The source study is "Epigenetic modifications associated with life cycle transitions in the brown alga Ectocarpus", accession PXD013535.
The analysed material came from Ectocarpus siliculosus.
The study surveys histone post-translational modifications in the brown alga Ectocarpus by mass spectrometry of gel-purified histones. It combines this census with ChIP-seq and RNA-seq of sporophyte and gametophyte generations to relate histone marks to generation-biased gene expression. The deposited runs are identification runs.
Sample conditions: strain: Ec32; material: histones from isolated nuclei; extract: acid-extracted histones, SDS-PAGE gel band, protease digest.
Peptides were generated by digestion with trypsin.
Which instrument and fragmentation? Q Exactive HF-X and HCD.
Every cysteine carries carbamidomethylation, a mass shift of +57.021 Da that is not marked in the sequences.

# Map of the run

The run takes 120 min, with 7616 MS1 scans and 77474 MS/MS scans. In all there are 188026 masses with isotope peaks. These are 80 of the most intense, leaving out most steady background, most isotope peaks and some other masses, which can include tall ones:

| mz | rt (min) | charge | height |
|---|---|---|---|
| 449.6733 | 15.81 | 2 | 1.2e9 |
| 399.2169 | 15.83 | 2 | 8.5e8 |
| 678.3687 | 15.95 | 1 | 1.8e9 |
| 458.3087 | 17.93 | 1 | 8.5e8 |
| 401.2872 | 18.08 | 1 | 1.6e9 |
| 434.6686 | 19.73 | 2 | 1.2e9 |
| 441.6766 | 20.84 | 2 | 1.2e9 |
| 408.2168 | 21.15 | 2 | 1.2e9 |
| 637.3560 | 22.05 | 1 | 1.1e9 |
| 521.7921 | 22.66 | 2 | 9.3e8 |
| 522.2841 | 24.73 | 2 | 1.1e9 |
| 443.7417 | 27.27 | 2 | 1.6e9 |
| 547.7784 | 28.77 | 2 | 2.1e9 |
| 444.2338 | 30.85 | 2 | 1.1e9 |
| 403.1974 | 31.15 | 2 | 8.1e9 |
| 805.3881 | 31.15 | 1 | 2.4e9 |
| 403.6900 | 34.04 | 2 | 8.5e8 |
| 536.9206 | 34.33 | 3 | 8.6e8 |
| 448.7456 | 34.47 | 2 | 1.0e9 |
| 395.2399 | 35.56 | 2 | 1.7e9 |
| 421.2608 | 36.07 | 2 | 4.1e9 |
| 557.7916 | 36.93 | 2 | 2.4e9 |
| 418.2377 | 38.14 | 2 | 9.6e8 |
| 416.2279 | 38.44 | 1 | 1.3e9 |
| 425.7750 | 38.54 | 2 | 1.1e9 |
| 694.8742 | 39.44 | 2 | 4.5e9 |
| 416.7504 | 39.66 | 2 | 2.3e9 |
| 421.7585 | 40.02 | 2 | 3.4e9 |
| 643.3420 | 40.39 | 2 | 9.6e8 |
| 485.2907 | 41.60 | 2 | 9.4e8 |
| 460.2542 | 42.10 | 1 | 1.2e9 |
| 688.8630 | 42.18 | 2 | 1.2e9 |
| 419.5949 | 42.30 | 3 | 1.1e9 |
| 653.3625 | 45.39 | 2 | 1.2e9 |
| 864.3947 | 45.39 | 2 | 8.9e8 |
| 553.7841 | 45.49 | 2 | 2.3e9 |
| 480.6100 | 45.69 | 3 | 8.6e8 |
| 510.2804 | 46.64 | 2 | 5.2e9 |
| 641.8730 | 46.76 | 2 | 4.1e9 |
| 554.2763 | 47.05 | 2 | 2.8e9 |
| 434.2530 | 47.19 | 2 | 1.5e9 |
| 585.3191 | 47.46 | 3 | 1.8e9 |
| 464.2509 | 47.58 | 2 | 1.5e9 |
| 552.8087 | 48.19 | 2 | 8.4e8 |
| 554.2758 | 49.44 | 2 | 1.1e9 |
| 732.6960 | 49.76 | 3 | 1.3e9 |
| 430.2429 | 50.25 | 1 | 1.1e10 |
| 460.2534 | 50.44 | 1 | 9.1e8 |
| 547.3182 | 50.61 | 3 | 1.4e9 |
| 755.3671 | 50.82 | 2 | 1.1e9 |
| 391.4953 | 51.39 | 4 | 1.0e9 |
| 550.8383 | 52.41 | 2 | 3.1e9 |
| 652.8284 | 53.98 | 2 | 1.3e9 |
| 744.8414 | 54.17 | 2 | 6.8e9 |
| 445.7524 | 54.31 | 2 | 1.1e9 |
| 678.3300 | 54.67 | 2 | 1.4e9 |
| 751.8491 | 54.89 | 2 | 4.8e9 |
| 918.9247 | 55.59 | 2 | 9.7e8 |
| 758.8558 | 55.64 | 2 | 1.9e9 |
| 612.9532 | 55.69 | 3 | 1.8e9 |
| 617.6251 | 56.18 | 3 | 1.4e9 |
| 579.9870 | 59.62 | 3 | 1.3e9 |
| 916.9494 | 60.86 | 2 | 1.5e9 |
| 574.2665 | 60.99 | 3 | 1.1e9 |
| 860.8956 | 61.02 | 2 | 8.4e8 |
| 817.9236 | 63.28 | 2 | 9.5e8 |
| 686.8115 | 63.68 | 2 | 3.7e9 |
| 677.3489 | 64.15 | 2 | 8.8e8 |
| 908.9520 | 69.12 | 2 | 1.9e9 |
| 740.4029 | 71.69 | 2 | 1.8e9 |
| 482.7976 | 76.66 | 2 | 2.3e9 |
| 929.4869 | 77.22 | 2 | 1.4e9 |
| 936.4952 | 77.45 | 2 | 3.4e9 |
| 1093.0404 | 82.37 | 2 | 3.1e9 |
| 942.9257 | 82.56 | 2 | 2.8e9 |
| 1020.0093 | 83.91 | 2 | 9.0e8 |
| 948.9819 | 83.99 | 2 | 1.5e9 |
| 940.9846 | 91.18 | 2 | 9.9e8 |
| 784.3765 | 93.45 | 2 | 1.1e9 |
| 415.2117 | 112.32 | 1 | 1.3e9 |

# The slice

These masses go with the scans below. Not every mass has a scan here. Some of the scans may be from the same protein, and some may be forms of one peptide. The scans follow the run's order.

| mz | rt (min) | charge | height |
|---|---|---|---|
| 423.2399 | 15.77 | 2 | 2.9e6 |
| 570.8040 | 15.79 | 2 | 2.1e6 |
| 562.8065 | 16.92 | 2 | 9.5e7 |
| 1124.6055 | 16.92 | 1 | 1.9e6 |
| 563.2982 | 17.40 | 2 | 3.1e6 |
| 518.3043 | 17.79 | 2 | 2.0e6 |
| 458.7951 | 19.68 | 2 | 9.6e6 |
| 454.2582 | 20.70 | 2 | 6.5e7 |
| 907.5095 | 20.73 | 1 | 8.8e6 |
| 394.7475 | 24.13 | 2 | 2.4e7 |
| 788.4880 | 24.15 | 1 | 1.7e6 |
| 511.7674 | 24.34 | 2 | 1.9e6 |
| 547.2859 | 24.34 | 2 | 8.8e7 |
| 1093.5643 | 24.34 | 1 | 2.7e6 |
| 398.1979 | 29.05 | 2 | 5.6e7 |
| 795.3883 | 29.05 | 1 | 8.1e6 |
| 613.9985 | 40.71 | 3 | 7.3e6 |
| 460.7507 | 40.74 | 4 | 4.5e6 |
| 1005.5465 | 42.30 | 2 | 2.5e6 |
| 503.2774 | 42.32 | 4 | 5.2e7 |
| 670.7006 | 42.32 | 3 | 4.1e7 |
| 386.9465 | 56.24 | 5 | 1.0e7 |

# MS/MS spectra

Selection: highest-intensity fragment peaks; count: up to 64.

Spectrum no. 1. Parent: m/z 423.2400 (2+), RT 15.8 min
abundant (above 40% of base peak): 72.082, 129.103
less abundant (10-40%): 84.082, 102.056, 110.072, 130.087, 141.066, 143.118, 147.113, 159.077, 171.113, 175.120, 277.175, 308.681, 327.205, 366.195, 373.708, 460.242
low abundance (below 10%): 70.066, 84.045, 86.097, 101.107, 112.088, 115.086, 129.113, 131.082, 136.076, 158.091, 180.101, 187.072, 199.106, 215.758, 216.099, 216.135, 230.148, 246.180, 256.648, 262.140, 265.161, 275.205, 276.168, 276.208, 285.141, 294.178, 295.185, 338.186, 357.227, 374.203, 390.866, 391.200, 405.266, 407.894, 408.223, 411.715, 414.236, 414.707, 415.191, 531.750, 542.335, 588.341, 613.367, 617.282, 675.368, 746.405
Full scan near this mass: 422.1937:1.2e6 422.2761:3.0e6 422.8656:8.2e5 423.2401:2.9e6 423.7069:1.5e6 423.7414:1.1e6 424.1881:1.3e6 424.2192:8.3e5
Interpretation: VASKPTKD
P(correct): 98%
What each peak is:
70.066 → imm. P
72.082 → imm. V
84.082 → imm. K-NH3
101.107 → imm. K
143.118 → a2
171.113 → b2
230.148 → a3
262.140 → y2
327.205 → int KPT
338.186 → y6++
373.708 → y7++
414.236 → parent-H2O++
460.242 → y4
588.341 → y5
675.368 → y6
746.405 → y7

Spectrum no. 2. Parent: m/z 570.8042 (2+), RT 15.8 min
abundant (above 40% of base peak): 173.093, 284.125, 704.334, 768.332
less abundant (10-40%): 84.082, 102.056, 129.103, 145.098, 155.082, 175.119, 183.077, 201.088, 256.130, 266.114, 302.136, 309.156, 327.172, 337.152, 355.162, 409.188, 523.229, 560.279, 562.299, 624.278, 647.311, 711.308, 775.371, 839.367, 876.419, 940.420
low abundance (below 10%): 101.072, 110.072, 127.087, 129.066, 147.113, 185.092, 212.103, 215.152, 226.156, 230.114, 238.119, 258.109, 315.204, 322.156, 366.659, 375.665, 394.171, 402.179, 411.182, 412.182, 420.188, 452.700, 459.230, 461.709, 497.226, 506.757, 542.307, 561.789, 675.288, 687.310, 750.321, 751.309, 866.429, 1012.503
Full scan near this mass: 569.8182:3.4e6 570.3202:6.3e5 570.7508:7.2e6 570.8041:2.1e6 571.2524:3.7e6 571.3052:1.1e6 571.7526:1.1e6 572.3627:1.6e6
Interpretation: unidentified

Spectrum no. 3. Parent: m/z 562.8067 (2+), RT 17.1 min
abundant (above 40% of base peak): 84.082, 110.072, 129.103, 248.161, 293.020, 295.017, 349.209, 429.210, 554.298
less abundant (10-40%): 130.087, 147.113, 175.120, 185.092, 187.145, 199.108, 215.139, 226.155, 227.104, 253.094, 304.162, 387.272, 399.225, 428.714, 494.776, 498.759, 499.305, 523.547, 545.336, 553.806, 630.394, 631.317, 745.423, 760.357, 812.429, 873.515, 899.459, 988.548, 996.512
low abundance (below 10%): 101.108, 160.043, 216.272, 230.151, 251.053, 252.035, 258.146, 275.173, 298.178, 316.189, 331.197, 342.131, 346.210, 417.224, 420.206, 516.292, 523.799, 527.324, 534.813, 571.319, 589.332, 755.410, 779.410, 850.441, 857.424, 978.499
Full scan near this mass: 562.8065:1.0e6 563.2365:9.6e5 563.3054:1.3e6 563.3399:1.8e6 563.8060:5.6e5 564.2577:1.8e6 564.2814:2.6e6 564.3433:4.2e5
Interpretation: KPSGPSPQAQK
P(correct): 99%
What each peak is:
84.082 → imm. K-NH3
101.108 → a1
129.103 → y1-H2O
130.087 → y1-NH3
147.113 → y1
226.155 → b2
258.146 → y2-NH3
275.173 → y2
346.210 → y3
498.759 → y10++
553.806 → parent-H2O++
554.298 → b6
571.319 → y5
755.410 → y7
779.410 → b8
812.429 → y8
850.441 → b9
899.459 → y9
978.499 → b10
996.512 → y10

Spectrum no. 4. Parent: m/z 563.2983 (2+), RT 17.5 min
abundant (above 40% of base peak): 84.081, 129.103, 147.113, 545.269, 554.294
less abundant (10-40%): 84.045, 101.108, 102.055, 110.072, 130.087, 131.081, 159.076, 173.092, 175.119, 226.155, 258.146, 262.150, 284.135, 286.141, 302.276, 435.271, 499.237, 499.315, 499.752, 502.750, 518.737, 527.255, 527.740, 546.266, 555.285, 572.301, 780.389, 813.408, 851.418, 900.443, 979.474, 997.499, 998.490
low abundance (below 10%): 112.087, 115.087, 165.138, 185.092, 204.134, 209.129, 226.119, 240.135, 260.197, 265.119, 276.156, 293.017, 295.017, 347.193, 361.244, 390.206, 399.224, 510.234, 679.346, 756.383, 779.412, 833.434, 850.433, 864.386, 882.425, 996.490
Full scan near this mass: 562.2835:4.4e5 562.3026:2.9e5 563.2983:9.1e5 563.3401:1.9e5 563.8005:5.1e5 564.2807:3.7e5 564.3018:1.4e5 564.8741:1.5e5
Against scan 3, the neutral mass is about 0.98 Da heavier. Shared peaks include scan 3's b2, b6, b8, b9 and y1. Shifted by that mass: that scan's b10 to 979.474, y2 to 276.156, y3 to 347.193, y5 to 572.301, y7 to 756.383.
Interpretation: KPSGPSPQAQ[+0.9840]K
P(correct): 99%
What each peak is:
84.045 → imm. Q-NH3
84.081 → imm. K-NH3
101.108 → a1
129.103 → y1-H2O
130.087 → y1-NH3
147.113 → y1
209.129 → b2-NH3
226.155 → b2
258.146 → y2-H2O
276.156 → y2
347.193 → y3
390.206 → b8++
554.294 → b6
555.285 → y5-NH3
572.301 → y5
756.383 → y7
779.412 → b8
813.408 → y8
850.433 → b9
882.425 → y9-H2O
900.443 → y9
979.474 → b10
997.499 → y10

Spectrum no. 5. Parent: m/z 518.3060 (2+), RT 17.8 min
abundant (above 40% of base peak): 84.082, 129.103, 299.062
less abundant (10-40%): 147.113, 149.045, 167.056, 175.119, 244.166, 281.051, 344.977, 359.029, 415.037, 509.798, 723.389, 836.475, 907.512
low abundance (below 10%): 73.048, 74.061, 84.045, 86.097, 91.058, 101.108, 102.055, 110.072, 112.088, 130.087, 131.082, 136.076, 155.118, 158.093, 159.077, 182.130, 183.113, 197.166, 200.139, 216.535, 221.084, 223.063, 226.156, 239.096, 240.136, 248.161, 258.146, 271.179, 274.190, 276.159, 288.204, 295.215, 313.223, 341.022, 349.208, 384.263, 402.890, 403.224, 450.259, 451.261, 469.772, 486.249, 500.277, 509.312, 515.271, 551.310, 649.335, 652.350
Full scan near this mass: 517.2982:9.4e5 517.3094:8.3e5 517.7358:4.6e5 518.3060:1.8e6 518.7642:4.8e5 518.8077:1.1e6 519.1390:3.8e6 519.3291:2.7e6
Interpretation: KAIATTTTTK
P(correct): 99%
What each peak is:
74.061 → imm. T
84.082 → imm. K-NH3
86.097 → imm. L/I
101.108 → a1
129.103 → y1-H2O
130.087 → y1-NH3
147.113 → y1
182.130 → b2-H2O
183.113 → b2-NH3
200.139 → b2
248.161 → y2
276.159 → y5++
295.215 → b3-H2O
313.223 → b3
349.208 → y3
384.263 → b4
450.259 → y4
509.798 → parent-NH3++
551.310 → y5
652.350 → y6
723.389 → y7
836.475 → y8
907.512 → y9

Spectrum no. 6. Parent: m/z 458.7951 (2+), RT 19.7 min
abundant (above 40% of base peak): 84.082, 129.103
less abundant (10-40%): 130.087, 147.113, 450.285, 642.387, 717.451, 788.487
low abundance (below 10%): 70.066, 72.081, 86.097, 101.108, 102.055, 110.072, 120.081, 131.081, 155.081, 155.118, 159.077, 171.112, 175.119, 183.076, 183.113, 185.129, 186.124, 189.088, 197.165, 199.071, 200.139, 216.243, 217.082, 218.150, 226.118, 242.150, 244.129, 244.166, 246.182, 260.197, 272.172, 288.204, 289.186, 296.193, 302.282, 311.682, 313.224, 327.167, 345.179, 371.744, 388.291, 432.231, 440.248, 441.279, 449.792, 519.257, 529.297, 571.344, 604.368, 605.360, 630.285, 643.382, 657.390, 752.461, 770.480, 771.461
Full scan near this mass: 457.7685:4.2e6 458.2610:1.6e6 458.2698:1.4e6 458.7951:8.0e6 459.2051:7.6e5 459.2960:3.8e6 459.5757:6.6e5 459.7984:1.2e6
Interpretation: KALTDKIK
P(correct): 99%
What each peak is:
84.082 → imm. K-NH3
86.097 → imm. L/I
101.108 → a1
129.103 → y1-H2O
130.087 → y1-NH3
147.113 → y1
183.113 → b2-NH3
200.139 → b2
260.197 → y2
296.193 → b3-NH3
313.224 → b3
327.167 → int TDK-H2O
345.179 → int TDK
388.291 → y3
449.792 → parent-H2O++
450.285 → parent-NH3++
529.297 → b5
604.368 → y5
657.390 → b6
717.451 → y6
752.461 → b7-H2O
770.480 → b7
771.461 → y7-NH3
788.487 → y7

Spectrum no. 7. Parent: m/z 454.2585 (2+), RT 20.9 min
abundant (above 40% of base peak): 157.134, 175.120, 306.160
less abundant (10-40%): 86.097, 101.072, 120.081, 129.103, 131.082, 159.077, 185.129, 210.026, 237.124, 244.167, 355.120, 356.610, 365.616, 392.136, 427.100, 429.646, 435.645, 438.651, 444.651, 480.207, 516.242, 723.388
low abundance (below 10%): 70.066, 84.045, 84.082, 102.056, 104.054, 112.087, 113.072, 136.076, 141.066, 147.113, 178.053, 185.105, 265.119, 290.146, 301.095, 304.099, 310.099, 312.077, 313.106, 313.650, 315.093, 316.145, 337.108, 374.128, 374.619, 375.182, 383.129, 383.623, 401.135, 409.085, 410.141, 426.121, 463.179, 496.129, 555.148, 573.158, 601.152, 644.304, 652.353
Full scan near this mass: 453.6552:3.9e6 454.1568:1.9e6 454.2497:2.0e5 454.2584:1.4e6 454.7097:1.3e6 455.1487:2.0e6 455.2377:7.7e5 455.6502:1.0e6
Compared with scan 5, the neutral mass is about 128.10 Da lighter. The peaks in common include scan 5's y1, y6 and y7. Shifted by that mass: that scan's b3 to 185.129 (b2 here).
Interpretation: AIATTTTTK
P(correct): 90%
What each peak is:
84.082 → imm. K-NH3
86.097 → imm. L/I
129.103 → y1-H2O
147.113 → y1
157.134 → a2
185.129 → b2
652.353 → y6
723.388 → y7

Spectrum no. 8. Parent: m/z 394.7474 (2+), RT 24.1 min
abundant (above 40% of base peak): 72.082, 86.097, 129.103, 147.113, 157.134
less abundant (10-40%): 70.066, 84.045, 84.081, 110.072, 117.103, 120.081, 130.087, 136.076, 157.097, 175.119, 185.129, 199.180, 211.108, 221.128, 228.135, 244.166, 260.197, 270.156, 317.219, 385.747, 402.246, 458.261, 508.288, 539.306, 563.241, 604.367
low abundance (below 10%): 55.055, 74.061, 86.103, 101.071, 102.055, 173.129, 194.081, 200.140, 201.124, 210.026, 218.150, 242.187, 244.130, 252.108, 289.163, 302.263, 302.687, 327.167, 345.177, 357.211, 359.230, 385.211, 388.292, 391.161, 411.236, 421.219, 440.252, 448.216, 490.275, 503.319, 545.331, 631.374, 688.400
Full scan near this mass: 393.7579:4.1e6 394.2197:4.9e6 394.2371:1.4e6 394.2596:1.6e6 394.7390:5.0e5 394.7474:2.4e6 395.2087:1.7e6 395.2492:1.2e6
Relative to scan 6, the neutral mass is about 128.10 Da lighter. Recurring here: that scan's y1, y2, y3 and y5. Shifted by that mass: scan 6's b3 to 185.129 (b2 here).
Interpretation: ALTDKIK
P(correct): 95%
What each peak is:
74.061 → imm. T
84.081 → imm. K-NH3
86.097 → imm. L/I
129.103 → y1-H2O
130.087 → y1-NH3
147.113 → y1
157.134 → a2
185.129 → b2
242.187 → y2-H2O
260.197 → y2
302.687 → y5++
327.167 → int TDK-H2O
345.177 → int TDK
357.211 → int DKI
359.230 → y6++
385.747 → parent-H2O++
388.292 → y3
458.261 → int LTDK
503.319 → y4
604.367 → y5
Probably mixed in: VGSGVAAVK (2+), giving b2 157.097, b3 244.130, y3 317.219, y7 631.374, y8 688.400

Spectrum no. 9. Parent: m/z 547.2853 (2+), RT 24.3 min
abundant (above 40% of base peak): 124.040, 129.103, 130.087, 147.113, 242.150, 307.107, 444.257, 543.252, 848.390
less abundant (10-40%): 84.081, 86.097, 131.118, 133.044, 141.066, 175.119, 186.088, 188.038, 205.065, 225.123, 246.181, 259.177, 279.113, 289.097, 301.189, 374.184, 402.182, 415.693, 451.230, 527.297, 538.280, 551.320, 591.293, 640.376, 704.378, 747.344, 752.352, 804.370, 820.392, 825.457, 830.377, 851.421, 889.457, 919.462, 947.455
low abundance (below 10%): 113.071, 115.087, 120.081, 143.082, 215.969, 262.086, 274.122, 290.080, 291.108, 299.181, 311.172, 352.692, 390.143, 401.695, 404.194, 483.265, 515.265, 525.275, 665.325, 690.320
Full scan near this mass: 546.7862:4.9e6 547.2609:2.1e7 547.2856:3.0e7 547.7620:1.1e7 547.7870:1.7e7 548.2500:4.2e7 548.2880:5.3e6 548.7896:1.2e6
Interpretation: AAREDFGTVK
P(correct): 99%
What each peak is:
84.081 → imm. K-NH3
115.087 → a2
120.081 → imm. F
129.103 → y1-H2O
130.087 → y1-NH3
143.082 → b2
147.113 → y1
246.181 → y2
299.181 → b3
415.693 → b8-H2O++
538.280 → parent-H2O++
543.252 → b5
551.320 → y5
690.320 → b6
747.344 → b7
820.392 → a8
830.377 → b8-H2O
848.390 → b8
919.462 → a9
947.455 → b9
Probably mixed in: GM[+15.9949]GQIM[+15.9949]PTAR (2+), giving y1 175.119, b2 205.065, b3 262.086, b4 390.143, y4 444.257, y5 591.293, y6 704.378, y8 889.457

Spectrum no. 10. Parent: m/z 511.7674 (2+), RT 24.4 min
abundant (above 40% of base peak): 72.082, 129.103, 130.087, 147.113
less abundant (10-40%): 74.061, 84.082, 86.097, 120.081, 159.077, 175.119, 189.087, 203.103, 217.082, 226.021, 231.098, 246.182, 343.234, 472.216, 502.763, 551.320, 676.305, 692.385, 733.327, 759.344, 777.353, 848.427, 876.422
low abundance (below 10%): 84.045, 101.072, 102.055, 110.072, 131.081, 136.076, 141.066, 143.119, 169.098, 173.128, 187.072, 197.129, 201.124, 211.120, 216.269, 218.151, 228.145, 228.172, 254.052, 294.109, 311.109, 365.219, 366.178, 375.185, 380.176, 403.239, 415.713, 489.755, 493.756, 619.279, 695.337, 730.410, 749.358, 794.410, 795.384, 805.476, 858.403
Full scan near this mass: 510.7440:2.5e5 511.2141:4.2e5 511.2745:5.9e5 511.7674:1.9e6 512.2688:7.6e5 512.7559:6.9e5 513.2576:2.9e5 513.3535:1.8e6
Relative to scan 9, the neutral mass is about 71.04 Da lighter. The two peak together, so the shorter may have broken off the longer in the ion source. The peaks in common include that scan's y1, y2 and y5. Shifted by that mass: that scan's b3 to 228.145 (b2 here), b5 to 472.216 (b4 here), b6 to 619.279 (b5 here), b7 to 676.305 (b6 here), b8 to 777.353 (b7 here).
Interpretation: AREDFGTVK
P(correct): 99%
What each peak is:
72.082 → imm. V
74.061 → imm. T
84.045 → imm. E-H2O
84.082 → imm. K-NH3
102.055 → imm. E
120.081 → imm. F
129.103 → y1-H2O
130.087 → y1-NH3
131.081 → int GT-CO
141.066 → int GT-H2O
147.113 → y1
159.077 → int GT
173.128 → int TV-CO
201.124 → int TV
211.120 → b2-NH3
228.145 → b2
228.172 → y2-H2O
246.182 → y2
380.176 → b7-H2O++
472.216 → b4
502.763 → parent-H2O++
551.320 → y5
619.279 → b5
676.305 → b6
749.358 → a7
759.344 → b7-H2O
777.353 → b7
795.384 → y7
848.427 → a8
858.403 → b8-H2O
876.422 → b8

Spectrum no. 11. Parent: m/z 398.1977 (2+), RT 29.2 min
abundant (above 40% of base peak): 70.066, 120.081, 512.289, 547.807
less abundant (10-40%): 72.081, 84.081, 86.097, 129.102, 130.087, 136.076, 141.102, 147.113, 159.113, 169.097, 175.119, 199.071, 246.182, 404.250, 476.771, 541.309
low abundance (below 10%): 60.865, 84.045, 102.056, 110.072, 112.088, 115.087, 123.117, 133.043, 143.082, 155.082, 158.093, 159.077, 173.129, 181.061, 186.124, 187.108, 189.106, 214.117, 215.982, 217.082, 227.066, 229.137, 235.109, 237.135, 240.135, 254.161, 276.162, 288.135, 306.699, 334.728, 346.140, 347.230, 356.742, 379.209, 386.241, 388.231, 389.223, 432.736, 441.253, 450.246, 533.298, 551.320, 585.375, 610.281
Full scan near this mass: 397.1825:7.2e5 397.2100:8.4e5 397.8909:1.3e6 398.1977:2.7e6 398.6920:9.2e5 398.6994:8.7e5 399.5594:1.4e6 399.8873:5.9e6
Compared with scan 10, this peptide measures about 227.14 Da lighter. Recurring here: scan 10's y1, y2 and y5.
Interpretation: EDFGTVK
P(correct): 99%
What each peak is:
72.081 → imm. V
84.045 → imm. E-H2O
84.081 → imm. K-NH3
102.056 → a1
120.081 → imm. F
129.102 → y1-H2O
130.087 → y1-NH3
147.113 → y1
217.082 → a2
227.066 → b2-H2O
246.182 → y2
276.162 → y5++
347.230 → y3
386.241 → y4-H2O
404.250 → y4
551.320 → y5

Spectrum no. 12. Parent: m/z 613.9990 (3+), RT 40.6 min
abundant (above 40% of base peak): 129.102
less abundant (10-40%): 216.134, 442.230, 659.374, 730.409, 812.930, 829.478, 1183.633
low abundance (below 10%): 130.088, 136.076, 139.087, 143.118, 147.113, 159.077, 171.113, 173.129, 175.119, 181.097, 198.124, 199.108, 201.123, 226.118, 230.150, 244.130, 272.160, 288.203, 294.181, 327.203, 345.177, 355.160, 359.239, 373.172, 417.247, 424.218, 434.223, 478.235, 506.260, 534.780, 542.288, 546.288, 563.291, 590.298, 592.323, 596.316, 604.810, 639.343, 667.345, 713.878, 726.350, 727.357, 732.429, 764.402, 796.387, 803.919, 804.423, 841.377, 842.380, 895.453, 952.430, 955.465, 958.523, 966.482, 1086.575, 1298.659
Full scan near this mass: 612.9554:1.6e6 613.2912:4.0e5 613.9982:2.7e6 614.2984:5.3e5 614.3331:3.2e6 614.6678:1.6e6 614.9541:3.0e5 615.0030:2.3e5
Interpretation: SKPTKDPQEVALEEIR
P(correct): 99%
What each peak is:
143.118 → int VA-CO
171.113 → int VA
175.119 → y1
198.124 → b2-H2O
199.108 → b2-NH3
216.134 → b2
226.118 → int PQ
230.150 → int TK
244.130 → int KD
288.203 → y2
327.203 → int KPT
345.177 → int TKD
355.160 → int PQE
417.247 → y3
442.230 → int PTKD
506.260 → b9++
542.288 → y14+++
546.288 → y4
592.323 → y10++
639.343 → b6-H2O
659.374 → y5
667.345 → int PTKDPQ
713.878 → y12++
730.409 → y6
764.402 → y13++
803.919 → y14-H2O++
804.423 → y14-NH3++
812.930 → y14++
829.478 → y7
958.523 → y8
1086.575 → y9
1183.633 → y10
1298.659 → y11

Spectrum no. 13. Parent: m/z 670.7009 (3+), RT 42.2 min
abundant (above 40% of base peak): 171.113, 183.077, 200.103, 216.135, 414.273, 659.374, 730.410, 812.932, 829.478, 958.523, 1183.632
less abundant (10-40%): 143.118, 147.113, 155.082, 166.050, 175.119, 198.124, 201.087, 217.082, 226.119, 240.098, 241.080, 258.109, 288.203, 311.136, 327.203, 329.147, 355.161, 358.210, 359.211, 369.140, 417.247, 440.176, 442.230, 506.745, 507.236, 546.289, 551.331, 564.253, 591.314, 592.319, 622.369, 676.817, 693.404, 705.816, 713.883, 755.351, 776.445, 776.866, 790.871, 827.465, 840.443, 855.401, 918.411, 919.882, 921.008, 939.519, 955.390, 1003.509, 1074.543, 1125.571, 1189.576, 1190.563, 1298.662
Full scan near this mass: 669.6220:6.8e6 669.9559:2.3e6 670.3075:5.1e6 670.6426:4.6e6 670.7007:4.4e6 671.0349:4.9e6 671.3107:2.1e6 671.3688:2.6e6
Against scan 12, the neutral mass is about 170.11 Da heavier. The peaks in common include that scan's y6, y7, y8, y10, y10++, y11, y12++ and y14++. Moved by the same mass, divided by the ion's charge: that scan's b9++ to 591.314 (b11++ here).
Interpretation: VASKPTKDPQEVALEEIR
P(correct): 99%
What each peak is:
143.118 → a2
171.113 → b2
175.119 → y1
288.203 → y2
327.203 → int KPT
355.161 → int PQE
417.247 → y3
442.230 → int PTKD
546.289 → y4
591.314 → b11++
592.319 → y10++
659.374 → y5
713.883 → y12++
730.410 → y6
812.932 → y14++
827.465 → b8
829.478 → y7
958.523 → y8
1183.632 → y10
1298.662 → y11

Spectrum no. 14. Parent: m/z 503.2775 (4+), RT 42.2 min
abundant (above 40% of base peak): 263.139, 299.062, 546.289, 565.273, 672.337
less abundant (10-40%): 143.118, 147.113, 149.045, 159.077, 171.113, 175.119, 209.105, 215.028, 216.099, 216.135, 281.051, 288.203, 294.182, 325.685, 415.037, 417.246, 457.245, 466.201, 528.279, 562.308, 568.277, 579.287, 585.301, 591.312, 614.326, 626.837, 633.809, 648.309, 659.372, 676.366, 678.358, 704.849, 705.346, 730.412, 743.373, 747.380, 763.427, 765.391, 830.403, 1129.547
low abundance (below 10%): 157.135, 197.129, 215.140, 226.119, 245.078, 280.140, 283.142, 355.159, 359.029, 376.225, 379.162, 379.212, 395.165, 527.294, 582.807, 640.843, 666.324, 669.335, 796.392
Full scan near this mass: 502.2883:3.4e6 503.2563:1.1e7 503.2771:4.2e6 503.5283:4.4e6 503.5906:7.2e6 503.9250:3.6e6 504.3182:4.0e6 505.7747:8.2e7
Same neutral mass as scan 13, at another charge and at about the same time. The peaks in common include that scan's b2, b11++, y1, y2, y3, y4, y5 and y6.
Interpretation: VASKPTKDPQEVALEEIR
P(correct): 90%
What each peak is:
143.118 → a2
171.113 → b2
175.119 → y1
288.203 → y2
355.159 → int PQE
417.246 → y3
528.279 → y4-H2O
546.289 → y4
591.312 → b11++
640.843 → b12++
659.372 → y5
676.366 → b13++
730.412 → y6

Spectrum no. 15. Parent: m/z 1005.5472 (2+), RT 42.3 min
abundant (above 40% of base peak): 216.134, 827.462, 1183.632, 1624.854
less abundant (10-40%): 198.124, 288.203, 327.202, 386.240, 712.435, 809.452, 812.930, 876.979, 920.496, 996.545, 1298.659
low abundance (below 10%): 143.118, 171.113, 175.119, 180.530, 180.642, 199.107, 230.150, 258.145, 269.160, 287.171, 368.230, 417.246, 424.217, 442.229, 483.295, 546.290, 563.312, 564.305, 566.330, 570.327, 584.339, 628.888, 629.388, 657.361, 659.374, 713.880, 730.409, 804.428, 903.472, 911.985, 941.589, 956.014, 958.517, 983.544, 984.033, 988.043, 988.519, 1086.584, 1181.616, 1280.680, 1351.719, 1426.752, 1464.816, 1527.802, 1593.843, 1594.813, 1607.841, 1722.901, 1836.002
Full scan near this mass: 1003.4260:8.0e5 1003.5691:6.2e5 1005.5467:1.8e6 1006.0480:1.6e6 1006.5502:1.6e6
The same neutral mass as scan 13, in a different charge state and at about the same time. Shared peaks include scan 13's y4, y5, y6, y8, y10, y11, y12++ and y14++.
Interpretation: VASKPTKDPQEVALEEIR
P(correct): 99%
What each peak is:
143.118 → a2
171.113 → b2
175.119 → y1
198.124 → int SK-H2O
199.107 → int PT
216.134 → int SK
230.150 → a3
258.145 → b3
269.160 → int ASK-H2O
287.171 → int ASK
288.203 → y2
327.202 → int KPT
368.230 → b4-H2O
386.240 → b4
417.246 → y3
442.229 → int PTKD
483.295 → b5
546.290 → y4
566.330 → b6-H2O
584.339 → b6
659.374 → y5
712.435 → b7
713.880 → y12++
730.409 → y6
809.452 → b8-H2O
812.930 → y14++
827.462 → b8
876.979 → y15++
911.985 → y16-NH3++
920.496 → y16++
956.014 → y17++
958.517 → y8
996.545 → parent-H2O++
1086.584 → y9
1181.616 → b11
1183.632 → y10
1280.680 → b12
1298.659 → y11
1351.719 → b13
1426.752 → y12
1464.816 → b14
1527.802 → y13
1593.843 → b15
1607.841 → y14-NH3
1624.854 → y14
1722.901 → b16

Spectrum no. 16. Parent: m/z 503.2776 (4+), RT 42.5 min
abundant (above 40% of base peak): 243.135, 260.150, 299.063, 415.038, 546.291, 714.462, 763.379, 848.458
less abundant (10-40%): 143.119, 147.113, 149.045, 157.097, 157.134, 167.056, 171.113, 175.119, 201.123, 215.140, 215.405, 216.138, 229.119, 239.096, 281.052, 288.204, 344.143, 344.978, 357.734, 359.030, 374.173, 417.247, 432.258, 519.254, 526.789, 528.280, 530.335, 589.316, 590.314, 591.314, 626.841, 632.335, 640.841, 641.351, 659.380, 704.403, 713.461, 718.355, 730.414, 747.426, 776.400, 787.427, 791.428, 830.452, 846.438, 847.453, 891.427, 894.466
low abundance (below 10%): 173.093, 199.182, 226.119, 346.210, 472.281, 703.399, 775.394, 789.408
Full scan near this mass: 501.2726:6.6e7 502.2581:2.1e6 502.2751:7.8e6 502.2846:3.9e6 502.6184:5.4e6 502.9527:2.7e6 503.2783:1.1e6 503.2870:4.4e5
Same precursor as scan 14 and at about the same time. Shared peaks include scan 14's b2, b11++, y1, y2, y3, y4, y5 and y6.
Interpretation: VASKPTKDPQEVALEEIR
P(correct): 99%
What each peak is:
143.119 → a2
171.113 → b2
175.119 → y1
288.204 → y2
417.247 → y3
526.789 → b10++
528.280 → y4-H2O
546.291 → y4
591.314 → b11++
632.335 → b12-NH3++
659.380 → y5
730.414 → y6

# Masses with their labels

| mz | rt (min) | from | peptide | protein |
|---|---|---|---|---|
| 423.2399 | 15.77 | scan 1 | VASKPTKD | Uncharacterized protein (D8LCQ4) |
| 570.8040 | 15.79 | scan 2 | not assigned | - |
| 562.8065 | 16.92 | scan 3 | KPSGPSPQAQK | Uncharacterized protein (D8LCQ4) |
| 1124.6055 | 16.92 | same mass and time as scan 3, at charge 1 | KPSGPSPQAQK | Uncharacterized protein (D8LCQ4) |
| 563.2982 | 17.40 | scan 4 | KPSGPSPQAQ[+0.9840]K | Uncharacterized protein (D8LCQ4) |
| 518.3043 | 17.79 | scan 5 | KAIATTTTTK | Uncharacterized protein (D8LCQ4) |
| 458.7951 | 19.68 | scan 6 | KALTDKIK | Uncharacterized protein (D8LCQ4) |
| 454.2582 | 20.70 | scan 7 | AIATTTTTK | Uncharacterized protein (D8LCQ4) |
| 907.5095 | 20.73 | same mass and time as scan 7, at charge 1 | AIATTTTTK | Uncharacterized protein (D8LCQ4) |
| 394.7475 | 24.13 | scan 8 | ALTDKIK | Uncharacterized protein (D8LCQ4) |
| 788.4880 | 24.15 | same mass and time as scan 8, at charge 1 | ALTDKIK | Uncharacterized protein (D8LCQ4) |
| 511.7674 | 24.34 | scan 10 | AREDFGTVK | Uncharacterized protein (D8LCQ4) |
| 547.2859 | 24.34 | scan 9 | AAREDFGTVK | Uncharacterized protein (D8LCQ4) |
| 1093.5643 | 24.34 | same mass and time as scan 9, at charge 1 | AAREDFGTVK | Uncharacterized protein (D8LCQ4) |
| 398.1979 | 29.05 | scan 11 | EDFGTVK | Uncharacterized protein (D8LCQ4) |
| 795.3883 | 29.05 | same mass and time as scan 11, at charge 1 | EDFGTVK | Uncharacterized protein (D8LCQ4) |
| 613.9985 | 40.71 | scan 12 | SKPTKDPQEVALEEIR | Uncharacterized protein (D8LCQ4) |
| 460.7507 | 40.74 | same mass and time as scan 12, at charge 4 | SKPTKDPQEVALEEIR | Uncharacterized protein (D8LCQ4) |
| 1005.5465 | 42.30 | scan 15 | VASKPTKDPQEVALEEIR | Uncharacterized protein (D8LCQ4) |
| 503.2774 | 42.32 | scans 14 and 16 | VASKPTKDPQEVALEEIR | Uncharacterized protein (D8LCQ4) |
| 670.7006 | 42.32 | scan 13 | VASKPTKDPQEVALEEIR | Uncharacterized protein (D8LCQ4) |
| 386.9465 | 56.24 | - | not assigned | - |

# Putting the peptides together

- Scans 1, 3, 4, 5, 6, 7, 8, 9, 10, 11, 12, 13, 14, 15 and 16: 11 peptides of Uncharacterized protein (Esi_0011_0154, D8LCQ4). These scans cover residues 221-231, 264-281 and 287-314 of its 1268 residues.